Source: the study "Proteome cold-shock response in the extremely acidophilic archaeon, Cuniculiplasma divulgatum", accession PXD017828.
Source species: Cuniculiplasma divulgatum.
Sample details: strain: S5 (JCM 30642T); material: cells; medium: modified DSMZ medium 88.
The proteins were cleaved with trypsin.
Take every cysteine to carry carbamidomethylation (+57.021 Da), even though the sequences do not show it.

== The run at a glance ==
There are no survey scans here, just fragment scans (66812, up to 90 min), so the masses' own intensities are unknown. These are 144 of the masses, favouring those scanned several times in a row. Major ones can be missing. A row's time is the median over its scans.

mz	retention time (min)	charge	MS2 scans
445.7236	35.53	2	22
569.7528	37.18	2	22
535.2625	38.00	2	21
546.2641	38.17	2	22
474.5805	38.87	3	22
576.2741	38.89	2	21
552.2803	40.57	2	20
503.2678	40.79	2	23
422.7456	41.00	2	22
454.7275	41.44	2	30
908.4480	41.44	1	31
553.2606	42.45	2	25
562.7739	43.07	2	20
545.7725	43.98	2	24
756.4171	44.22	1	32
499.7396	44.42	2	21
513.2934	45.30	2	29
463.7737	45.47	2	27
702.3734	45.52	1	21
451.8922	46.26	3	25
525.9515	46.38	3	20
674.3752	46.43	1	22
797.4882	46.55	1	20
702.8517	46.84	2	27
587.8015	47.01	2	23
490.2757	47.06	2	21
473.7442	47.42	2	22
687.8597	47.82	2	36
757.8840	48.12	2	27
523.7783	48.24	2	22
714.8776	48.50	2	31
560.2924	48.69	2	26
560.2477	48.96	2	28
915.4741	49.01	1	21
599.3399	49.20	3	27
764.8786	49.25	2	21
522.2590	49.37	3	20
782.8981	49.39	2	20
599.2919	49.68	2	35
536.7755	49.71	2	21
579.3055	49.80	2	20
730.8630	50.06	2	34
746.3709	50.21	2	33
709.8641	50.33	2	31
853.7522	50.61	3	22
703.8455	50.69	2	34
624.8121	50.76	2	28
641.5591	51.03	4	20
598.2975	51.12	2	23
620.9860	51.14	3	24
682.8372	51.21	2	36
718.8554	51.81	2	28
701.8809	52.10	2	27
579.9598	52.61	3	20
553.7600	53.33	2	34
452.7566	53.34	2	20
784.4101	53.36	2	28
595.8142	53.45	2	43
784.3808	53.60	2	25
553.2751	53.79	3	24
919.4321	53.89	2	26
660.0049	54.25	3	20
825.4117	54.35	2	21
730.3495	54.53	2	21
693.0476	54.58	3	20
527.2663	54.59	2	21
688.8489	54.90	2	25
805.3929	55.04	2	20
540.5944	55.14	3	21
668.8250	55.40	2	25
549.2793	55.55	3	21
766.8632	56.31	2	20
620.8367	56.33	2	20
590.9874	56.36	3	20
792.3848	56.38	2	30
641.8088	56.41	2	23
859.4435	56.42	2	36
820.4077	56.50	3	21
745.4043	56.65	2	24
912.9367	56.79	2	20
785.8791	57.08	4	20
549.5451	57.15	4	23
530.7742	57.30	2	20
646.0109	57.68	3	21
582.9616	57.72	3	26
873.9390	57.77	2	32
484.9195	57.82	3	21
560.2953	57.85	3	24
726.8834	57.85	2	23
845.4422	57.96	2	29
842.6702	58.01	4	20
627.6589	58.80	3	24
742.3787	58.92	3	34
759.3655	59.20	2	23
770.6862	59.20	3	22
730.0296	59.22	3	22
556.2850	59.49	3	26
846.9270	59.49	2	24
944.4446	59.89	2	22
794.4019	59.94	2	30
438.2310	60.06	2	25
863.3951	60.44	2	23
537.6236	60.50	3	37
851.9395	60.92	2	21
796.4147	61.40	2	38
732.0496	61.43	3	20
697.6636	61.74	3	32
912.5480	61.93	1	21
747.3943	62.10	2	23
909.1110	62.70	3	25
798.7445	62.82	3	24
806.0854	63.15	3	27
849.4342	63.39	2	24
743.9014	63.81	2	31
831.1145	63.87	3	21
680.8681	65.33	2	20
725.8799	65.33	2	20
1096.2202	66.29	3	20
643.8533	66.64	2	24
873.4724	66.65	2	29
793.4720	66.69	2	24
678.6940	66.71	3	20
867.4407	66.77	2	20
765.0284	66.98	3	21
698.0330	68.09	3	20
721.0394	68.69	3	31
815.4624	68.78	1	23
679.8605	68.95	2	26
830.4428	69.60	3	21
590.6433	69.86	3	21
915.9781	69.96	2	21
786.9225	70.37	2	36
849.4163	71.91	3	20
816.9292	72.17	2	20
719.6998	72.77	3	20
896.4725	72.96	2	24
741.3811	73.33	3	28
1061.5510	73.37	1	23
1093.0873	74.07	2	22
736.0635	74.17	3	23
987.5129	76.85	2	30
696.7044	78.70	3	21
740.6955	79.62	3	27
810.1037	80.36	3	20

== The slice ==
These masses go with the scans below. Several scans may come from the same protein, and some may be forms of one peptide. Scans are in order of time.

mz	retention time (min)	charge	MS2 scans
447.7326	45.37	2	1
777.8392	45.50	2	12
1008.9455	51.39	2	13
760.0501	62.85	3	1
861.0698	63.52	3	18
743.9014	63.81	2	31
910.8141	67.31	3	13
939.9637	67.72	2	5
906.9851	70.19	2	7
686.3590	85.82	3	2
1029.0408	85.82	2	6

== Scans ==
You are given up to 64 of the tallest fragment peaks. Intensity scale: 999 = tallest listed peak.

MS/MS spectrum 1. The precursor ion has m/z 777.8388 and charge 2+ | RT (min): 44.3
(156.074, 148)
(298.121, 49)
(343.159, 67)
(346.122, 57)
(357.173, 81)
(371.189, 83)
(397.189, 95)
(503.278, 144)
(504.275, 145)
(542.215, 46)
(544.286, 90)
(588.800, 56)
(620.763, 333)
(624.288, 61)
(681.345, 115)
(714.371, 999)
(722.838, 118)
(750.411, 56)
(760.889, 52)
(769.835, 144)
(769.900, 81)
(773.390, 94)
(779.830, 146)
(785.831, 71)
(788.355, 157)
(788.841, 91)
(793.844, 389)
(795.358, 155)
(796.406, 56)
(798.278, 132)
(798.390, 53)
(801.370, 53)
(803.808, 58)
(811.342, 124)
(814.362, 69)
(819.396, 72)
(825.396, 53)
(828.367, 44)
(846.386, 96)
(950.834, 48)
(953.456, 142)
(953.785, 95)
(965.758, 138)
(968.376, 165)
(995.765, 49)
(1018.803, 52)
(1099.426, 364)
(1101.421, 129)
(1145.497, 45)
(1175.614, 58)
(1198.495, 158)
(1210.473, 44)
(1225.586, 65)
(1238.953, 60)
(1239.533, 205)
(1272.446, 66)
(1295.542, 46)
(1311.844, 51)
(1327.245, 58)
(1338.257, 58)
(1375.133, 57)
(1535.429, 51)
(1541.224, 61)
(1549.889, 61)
Candidate: IDGAVMAVCSDCEK
Conf.: 0.90
Source protein: XRE family transcriptional regulator (CSP5_1315, A0A1N5VDR6)
Annotation:
798.278 y6
968.376 y8
1099.426 y9
1198.495 y10
357.173 b4

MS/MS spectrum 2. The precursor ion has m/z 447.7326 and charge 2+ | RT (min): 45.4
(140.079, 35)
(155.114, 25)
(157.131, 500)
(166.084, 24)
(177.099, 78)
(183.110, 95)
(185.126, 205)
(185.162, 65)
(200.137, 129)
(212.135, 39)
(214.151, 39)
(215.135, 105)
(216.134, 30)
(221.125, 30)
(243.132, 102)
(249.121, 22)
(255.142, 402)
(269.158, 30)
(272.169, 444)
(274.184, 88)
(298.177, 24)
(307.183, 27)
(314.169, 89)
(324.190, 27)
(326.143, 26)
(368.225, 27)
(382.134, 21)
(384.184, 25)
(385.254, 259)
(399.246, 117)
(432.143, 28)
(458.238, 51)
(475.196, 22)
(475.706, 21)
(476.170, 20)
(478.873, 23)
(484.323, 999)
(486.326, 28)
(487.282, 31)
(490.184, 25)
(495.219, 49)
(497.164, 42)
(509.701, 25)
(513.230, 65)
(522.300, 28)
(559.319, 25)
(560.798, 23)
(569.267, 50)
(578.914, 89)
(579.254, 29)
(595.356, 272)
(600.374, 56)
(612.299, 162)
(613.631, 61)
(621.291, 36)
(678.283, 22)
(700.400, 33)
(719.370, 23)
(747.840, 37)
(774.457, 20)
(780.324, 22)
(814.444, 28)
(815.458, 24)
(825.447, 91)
Candidate: unknown

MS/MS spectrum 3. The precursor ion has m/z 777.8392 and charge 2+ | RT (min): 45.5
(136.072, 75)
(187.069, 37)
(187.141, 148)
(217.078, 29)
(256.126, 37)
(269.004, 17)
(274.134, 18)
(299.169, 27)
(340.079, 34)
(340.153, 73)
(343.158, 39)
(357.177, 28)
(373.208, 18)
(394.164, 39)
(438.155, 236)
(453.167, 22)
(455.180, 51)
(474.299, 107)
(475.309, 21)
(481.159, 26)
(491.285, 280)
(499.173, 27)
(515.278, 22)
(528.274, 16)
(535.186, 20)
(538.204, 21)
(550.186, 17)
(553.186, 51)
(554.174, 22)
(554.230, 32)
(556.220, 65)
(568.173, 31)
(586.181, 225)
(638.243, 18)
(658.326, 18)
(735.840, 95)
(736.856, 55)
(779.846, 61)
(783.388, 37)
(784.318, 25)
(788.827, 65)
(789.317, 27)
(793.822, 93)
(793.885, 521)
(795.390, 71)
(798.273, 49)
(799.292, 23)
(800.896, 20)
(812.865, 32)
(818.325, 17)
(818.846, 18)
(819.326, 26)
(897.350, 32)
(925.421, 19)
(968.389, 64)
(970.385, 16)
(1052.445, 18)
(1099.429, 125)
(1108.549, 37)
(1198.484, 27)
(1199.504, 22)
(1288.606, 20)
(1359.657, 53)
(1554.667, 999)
The same precursor as scan 1. The peaks in common include scan 1's b4, y6, y8, y9 and y10.
Candidate: IDGAVMAVCSDCEK
Conf.: 0.90
Source protein: XRE family transcriptional regulator (CSP5_1315, A0A1N5VDR6)
Annotation:
638.243 y5
798.273 y6
897.350 y7
968.389 y8
1099.429 y9
1198.484 y10
357.177 b4
658.326 b7
1554.667 precursor

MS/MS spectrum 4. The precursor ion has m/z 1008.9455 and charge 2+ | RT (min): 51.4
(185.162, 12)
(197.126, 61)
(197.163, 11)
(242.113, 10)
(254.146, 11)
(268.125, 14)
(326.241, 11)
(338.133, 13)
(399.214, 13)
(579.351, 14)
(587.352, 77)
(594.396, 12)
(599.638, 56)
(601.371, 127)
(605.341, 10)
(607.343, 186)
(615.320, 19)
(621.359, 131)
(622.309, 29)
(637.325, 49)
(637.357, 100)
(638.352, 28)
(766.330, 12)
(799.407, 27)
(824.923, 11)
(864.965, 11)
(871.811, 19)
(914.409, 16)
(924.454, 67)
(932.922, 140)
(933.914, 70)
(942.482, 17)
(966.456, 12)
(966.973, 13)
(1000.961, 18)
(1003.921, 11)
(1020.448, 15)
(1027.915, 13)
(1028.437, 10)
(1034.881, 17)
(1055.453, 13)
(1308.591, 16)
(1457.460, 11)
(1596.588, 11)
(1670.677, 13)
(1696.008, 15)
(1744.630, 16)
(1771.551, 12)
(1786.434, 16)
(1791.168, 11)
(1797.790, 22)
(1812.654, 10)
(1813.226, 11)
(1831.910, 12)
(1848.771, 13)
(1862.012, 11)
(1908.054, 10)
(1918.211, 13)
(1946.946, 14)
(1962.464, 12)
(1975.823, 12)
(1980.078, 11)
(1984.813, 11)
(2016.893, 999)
Candidate: ITDESYGPVCYAVNDGEK
Conf.: 0.60
Source protein: Ribokinase (CSP5_1289, A0A1N5V8W4), if the peptide is right
Annotation:
1055.453 y9
1308.591 y12
766.330 b7
1670.677 y15-NH3
197.126 b2-H2O
2016.893 precursor

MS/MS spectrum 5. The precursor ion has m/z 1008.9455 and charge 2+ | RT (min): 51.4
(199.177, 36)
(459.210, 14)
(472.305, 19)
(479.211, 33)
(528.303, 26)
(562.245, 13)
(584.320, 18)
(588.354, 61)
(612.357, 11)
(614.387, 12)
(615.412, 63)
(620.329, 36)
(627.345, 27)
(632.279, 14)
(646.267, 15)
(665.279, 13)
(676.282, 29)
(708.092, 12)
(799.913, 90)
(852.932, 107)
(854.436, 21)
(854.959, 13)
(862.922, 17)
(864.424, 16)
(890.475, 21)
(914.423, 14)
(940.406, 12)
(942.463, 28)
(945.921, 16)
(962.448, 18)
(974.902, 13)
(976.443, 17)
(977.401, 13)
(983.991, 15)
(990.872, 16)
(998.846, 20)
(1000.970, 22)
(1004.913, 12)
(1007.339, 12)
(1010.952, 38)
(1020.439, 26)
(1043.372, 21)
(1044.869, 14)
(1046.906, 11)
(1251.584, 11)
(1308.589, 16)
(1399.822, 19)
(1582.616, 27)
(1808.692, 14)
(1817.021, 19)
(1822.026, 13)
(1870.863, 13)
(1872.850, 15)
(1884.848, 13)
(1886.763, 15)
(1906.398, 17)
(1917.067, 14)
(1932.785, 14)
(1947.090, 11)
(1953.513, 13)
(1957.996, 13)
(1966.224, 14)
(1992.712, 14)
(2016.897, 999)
Candidate: ITDESYGPVCYAVNDGEK
Conf.: 0.90
Source protein: Ribokinase (CSP5_1289, A0A1N5V8W4)
Annotation:
562.245 y5
1251.584 y11
1308.589 y12
459.210 b4
962.448 b9
1886.763 y17-NH3
2016.897 precursor

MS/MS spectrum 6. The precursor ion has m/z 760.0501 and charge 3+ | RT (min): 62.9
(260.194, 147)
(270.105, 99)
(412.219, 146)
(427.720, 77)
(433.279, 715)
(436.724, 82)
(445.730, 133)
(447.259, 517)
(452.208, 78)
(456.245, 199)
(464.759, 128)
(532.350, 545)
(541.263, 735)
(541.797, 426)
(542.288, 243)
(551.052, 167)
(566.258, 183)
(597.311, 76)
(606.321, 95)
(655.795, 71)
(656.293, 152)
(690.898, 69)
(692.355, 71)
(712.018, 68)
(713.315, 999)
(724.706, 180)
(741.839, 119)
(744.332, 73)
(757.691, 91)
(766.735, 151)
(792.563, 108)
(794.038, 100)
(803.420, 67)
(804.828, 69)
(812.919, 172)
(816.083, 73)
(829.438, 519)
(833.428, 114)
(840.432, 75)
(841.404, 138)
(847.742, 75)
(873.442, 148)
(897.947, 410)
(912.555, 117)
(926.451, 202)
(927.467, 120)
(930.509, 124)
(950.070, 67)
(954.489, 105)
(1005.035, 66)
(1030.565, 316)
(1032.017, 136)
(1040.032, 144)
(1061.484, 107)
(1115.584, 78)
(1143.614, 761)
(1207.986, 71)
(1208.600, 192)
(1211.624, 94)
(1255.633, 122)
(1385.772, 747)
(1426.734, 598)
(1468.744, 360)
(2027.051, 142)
Candidate: unidentified

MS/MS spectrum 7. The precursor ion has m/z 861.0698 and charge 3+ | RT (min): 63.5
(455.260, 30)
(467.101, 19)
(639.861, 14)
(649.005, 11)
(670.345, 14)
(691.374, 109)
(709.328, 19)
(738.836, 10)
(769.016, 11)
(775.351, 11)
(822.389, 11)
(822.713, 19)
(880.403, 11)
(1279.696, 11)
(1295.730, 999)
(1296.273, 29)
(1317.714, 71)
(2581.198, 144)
Candidate: NTHVYPFDEVVEGGNTLGAGDSFR
Conf.: 0.60
Source protein: Ribokinase (CSP5_1289, A0A1N5V8W4), if the peptide is right
Annotation:
709.328 y7
880.403 b16++
2581.198 precursor

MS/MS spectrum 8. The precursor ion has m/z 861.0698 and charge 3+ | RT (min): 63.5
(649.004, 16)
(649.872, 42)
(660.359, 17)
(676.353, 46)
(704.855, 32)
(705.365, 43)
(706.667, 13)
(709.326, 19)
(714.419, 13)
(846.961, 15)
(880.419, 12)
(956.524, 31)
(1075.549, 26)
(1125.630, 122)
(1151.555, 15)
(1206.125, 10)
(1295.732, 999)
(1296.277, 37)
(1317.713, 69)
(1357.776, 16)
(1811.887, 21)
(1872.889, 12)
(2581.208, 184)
Candidate: NTHVYPFDEVVEGGNTLGAGDSFR
Conf.: 0.60
Source protein: Ribokinase (CSP5_1289, A0A1N5V8W4), if the peptide is right
Annotation:
709.326 y7
1151.555 y12
1872.889 b17
2581.208 precursor

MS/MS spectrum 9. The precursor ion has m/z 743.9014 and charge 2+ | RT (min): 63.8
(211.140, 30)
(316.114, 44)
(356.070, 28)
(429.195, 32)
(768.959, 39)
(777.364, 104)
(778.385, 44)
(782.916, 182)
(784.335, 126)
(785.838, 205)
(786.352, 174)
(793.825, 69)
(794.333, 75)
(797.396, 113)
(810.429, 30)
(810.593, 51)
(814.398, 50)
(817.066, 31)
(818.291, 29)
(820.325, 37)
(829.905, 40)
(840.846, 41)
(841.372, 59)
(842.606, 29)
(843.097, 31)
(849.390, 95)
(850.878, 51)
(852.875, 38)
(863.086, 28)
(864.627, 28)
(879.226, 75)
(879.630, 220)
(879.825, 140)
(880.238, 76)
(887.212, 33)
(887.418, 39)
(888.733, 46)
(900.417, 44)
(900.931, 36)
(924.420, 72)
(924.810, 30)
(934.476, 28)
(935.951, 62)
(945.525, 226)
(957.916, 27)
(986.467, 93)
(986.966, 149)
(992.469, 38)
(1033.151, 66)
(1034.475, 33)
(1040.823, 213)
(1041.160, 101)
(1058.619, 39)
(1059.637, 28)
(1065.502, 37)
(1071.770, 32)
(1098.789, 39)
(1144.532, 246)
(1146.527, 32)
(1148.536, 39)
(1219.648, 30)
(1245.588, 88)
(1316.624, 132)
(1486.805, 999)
Candidate: EGELIGTEALDIVK
Conf.: 0.90
Source protein: DNA topoisomerase 1 (topA, A0A1N5RXP3)
Annotation:
945.525 y9
1058.619 y10
316.114 b3
429.195 b4
900.417 b9
1486.805 precursor

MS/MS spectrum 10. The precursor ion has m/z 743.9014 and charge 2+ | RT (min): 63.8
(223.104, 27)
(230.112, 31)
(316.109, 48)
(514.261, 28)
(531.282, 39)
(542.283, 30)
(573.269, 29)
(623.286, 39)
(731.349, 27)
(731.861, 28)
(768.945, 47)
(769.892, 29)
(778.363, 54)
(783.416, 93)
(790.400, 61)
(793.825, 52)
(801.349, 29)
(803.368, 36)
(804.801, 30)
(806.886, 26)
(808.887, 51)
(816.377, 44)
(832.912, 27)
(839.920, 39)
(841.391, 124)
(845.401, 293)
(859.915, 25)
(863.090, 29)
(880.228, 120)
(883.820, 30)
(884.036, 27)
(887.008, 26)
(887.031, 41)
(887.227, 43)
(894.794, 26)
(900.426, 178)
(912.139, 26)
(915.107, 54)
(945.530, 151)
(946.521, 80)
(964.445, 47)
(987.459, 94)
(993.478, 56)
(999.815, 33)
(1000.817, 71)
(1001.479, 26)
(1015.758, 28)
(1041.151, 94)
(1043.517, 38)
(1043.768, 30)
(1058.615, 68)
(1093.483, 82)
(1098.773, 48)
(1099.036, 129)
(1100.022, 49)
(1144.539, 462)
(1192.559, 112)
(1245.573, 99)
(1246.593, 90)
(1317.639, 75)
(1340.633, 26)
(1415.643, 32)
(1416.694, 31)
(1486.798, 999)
Same precursor as scan 9 and at about the same time. Shared peaks include that scan's b3, b9, y9 and y10.
Candidate: EGELIGTEALDIVK
Conf.: 0.90
Source protein: DNA topoisomerase 1 (topA, A0A1N5RXP3)
Annotation:
945.530 y9
1058.615 y10
316.109 b3
542.283 b5
900.426 b9
1486.798 precursor

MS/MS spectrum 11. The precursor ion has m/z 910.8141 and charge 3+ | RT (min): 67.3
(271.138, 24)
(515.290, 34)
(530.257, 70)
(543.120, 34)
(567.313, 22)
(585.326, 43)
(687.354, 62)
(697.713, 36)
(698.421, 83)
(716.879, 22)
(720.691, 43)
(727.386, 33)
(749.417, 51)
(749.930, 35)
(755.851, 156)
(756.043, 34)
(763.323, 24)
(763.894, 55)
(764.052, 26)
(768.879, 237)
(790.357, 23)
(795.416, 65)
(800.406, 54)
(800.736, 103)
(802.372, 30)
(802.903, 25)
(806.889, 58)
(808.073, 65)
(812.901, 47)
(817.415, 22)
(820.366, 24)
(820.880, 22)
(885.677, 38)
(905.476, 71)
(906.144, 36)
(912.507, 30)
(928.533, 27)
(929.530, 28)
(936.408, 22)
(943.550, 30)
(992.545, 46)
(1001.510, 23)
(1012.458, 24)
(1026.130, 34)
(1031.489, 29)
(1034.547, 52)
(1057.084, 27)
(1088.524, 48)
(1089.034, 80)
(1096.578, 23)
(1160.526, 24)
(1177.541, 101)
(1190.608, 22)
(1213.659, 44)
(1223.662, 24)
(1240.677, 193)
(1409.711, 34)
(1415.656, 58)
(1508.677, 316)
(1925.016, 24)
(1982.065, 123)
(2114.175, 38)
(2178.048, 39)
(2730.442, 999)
Candidate: GFIEGNPVRPTALGSSLIDGVTTVDSK
Conf.: 0.60
Source protein: DNA topoisomerase 1 (topA, A0A1N5RXP3), if the peptide is right
Annotation:
749.417 y7
1034.547 y10
1057.084 y21++
1925.016 b19
1982.065 b20
2730.442 precursor

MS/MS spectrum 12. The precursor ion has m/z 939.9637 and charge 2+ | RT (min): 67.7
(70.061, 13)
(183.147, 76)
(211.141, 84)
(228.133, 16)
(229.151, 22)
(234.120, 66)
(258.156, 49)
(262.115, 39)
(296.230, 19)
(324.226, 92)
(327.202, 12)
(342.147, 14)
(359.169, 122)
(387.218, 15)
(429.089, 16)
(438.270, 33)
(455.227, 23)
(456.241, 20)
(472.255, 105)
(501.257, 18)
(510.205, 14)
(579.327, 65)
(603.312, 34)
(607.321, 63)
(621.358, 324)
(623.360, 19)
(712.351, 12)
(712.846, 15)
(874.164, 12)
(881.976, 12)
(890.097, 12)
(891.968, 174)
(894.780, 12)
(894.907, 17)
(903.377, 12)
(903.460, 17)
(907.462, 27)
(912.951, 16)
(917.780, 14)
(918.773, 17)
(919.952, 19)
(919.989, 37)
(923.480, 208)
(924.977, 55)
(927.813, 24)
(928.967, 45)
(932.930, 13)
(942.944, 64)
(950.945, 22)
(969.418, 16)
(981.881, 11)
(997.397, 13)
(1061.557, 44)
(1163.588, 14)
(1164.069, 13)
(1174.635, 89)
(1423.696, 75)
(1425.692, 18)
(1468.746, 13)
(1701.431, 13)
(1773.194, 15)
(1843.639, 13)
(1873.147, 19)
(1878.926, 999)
Candidate: INVEPLQDLNYFDGNK
Conf.: 0.60
Source protein: CRISPR-associated protein Csb2 (CSP5_1639, A0A1N5W337), if the peptide is right
Annotation:
1423.696 y12
712.351 y12++
228.133 b2
327.202 b3
456.241 b4
1878.926 precursor

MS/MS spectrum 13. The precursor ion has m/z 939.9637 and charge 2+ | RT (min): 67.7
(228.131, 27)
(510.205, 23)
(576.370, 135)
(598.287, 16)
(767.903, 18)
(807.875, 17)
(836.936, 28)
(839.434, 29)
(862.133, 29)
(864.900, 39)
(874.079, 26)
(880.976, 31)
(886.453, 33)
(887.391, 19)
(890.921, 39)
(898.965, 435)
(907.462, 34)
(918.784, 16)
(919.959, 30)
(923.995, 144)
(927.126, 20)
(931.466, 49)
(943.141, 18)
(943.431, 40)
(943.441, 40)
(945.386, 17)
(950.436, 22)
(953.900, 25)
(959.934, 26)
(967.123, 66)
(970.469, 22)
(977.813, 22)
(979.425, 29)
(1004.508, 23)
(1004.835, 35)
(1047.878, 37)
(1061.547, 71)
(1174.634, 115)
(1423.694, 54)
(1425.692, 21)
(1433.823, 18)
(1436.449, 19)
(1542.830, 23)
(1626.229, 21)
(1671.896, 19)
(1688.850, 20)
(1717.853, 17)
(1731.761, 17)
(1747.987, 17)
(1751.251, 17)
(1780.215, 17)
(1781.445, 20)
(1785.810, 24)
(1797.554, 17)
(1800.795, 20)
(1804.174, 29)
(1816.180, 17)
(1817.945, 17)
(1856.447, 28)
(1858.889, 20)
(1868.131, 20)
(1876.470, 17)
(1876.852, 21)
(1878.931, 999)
Candidate: INVEPLQDLNYFDGNK
Conf.: 0.60
Source protein: CRISPR-associated protein Csb2 (CSP5_1639, A0A1N5W337), if the peptide is right
Annotation:
970.469 y8
1423.694 y12
228.131 b2
931.466 precursor-NH3++
1878.931 precursor

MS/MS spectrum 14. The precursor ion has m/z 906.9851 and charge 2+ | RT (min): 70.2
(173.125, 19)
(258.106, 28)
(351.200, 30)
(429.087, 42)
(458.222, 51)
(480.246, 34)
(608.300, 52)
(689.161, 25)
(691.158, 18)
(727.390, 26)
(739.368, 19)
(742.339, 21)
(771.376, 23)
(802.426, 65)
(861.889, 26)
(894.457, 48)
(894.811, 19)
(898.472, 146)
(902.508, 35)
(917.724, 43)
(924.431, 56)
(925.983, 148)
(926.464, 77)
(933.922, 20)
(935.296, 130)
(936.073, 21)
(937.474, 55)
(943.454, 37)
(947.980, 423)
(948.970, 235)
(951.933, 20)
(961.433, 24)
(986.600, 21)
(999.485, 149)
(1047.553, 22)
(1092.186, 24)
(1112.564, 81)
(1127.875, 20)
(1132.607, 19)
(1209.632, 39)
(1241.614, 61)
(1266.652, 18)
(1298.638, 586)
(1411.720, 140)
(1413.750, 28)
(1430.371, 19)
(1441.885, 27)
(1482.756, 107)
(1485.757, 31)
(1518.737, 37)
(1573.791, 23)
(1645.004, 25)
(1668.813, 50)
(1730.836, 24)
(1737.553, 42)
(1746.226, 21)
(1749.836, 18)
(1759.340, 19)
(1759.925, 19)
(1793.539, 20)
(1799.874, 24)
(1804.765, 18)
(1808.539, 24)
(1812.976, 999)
Candidate: NGIENADLVGEGILSIAK
Conf.: 0.60
Source protein: Ribokinase (CSP5_1289, A0A1N5V8W4), if the peptide is right
Annotation:
986.600 y10
926.464 b9
1482.756 b15
898.472 precursor-NH3++
1812.976 precursor

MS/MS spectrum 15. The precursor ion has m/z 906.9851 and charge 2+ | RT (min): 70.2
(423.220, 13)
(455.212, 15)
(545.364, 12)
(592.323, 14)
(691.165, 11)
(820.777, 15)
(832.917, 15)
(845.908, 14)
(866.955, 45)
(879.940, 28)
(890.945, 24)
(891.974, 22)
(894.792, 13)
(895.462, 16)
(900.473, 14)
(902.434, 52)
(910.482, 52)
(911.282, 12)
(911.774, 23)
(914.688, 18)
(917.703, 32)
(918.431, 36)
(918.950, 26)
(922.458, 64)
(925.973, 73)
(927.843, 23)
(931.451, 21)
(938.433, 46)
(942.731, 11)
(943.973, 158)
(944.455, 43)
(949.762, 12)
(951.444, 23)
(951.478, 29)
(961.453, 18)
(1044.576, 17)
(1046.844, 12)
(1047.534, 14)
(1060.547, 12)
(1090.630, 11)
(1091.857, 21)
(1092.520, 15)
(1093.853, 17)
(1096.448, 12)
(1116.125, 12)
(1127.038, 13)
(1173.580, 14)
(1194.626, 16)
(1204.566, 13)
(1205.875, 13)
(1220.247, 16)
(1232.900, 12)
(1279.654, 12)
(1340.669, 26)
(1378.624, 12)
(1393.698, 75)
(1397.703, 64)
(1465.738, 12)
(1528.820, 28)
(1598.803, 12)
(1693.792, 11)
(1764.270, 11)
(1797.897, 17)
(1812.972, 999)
Candidate: NGIENADLVGEGILSIAK
Conf.: 0.60
Source protein: Ribokinase (CSP5_1289, A0A1N5V8W4), if the peptide is right
Annotation:
1528.820 y15
1465.738 b15-NH3
1812.972 precursor

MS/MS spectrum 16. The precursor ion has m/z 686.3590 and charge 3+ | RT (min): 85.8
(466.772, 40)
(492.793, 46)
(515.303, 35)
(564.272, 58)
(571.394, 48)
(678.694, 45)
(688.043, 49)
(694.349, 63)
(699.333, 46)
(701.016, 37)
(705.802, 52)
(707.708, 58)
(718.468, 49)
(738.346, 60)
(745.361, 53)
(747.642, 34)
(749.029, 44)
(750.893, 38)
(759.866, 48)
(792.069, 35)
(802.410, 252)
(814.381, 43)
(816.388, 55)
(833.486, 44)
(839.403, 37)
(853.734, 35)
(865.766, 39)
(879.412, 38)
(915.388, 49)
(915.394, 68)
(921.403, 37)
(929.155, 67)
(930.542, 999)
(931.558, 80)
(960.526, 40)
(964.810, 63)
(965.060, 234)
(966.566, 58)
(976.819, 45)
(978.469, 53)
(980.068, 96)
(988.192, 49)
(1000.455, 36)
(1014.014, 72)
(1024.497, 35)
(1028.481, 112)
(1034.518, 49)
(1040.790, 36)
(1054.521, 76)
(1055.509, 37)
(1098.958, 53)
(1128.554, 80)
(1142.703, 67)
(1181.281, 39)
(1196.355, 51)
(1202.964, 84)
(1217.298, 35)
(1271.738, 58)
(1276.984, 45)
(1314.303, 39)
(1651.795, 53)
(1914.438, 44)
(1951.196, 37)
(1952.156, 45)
Candidate: EADIDELEIVPDFAVLIR
Conf.: 0.90
Source protein: XRE family transcriptional regulator (CSP5_1315, A0A1N5VDR6)
Annotation:
571.394 y5
718.468 y6
833.486 y7
930.542 y8
515.303 y9++
1142.703 y10
1271.738 y11
915.394 b8
1028.481 b9

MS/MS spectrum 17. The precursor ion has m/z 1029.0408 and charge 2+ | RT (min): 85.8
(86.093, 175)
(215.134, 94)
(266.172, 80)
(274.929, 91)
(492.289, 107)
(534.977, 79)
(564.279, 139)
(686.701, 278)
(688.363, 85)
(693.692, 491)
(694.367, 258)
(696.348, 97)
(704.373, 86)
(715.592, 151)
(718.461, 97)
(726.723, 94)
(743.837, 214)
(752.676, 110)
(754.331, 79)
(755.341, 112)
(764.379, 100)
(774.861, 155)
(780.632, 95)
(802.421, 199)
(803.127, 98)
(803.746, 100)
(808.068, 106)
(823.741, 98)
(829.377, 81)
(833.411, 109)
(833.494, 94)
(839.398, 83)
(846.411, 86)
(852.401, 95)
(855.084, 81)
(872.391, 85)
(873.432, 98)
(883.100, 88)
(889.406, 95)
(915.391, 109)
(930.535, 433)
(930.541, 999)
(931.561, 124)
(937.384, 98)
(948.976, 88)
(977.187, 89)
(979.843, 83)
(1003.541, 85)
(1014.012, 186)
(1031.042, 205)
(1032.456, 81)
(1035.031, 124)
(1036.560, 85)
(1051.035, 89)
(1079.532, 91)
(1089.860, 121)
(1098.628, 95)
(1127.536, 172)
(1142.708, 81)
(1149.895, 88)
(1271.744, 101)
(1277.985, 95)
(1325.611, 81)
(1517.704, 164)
Same neutral mass as scan 16, in a different charge state and at about the same time. Recurring here: that scan's b8, y6, y7, y8, y10 and y11.
Candidate: EADIDELEIVPDFAVLIR
Conf.: 0.90
Source protein: XRE family transcriptional regulator (CSP5_1315, A0A1N5VDR6)
Annotation:
718.461 y6
833.494 y7
930.541 y8
1142.708 y10
1271.744 y11
915.391 b8
1127.536 b10

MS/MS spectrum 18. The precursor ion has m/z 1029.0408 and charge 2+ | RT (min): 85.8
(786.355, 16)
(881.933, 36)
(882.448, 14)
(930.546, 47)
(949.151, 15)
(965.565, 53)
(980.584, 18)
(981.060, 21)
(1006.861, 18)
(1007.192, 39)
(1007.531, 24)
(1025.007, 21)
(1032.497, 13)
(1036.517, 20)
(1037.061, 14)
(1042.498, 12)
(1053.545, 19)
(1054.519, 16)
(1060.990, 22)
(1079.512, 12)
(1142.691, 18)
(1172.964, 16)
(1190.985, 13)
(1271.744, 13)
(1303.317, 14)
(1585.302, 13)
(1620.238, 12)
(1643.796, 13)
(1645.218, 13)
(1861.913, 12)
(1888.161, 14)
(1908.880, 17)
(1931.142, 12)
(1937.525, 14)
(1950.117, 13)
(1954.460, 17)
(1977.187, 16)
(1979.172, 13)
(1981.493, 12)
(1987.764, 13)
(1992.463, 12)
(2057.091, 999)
Same precursor as scan 17 and at about the same time. The peaks in common include scan 17's y8, y10 and y11.
Candidate: EADIDELEIVPDFAVLIR
Conf.: 0.60
Source protein: XRE family transcriptional regulator (CSP5_1315, A0A1N5VDR6), if the peptide is right
Annotation:
930.546 y8
1142.691 y10
1271.744 y11
786.355 b7
2057.091 precursor

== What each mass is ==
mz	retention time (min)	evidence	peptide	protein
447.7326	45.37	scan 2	unlabelled	-
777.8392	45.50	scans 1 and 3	IDGAVMAVCSDCEK	XRE family transcriptional regulator (A0A1N5VDR6)
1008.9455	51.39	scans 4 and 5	ITDESYGPVCYAVNDGEK	Ribokinase (A0A1N5V8W4)
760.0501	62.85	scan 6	unlabelled	-
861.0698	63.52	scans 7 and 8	NTHVYPFDEVVEGGNTLGAGDSFR (uncertain)	Ribokinase (A0A1N5V8W4), if the peptide is right
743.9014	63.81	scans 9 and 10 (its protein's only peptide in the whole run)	EGELIGTEALDIVK	topA (rests on one peptide)
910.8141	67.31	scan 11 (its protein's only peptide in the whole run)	GFIEGNPVRPTALGSSLIDGVTTVDSK (uncertain)	topA, if the peptide is right (rests on one peptide)
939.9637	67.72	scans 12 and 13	INVEPLQDLNYFDGNK (uncertain)	CRISPR-associated protein Csb2 (A0A1N5W337), if the peptide is right
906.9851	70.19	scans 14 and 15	NGIENADLVGEGILSIAK (uncertain)	Ribokinase (A0A1N5V8W4), if the peptide is right
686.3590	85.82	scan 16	EADIDELEIVPDFAVLIR	XRE family transcriptional regulator (A0A1N5VDR6)
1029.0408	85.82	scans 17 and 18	EADIDELEIVPDFAVLIR	XRE family transcriptional regulator (A0A1N5VDR6)

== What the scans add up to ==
- Scans 1, 3, 16 and 17: 2 peptides of XRE family transcriptional regulator (CSP5_1315, A0A1N5VDR6). These scans cover residues 18-31 and 75-92 of its 146 residues. Scan 18 may belong here too.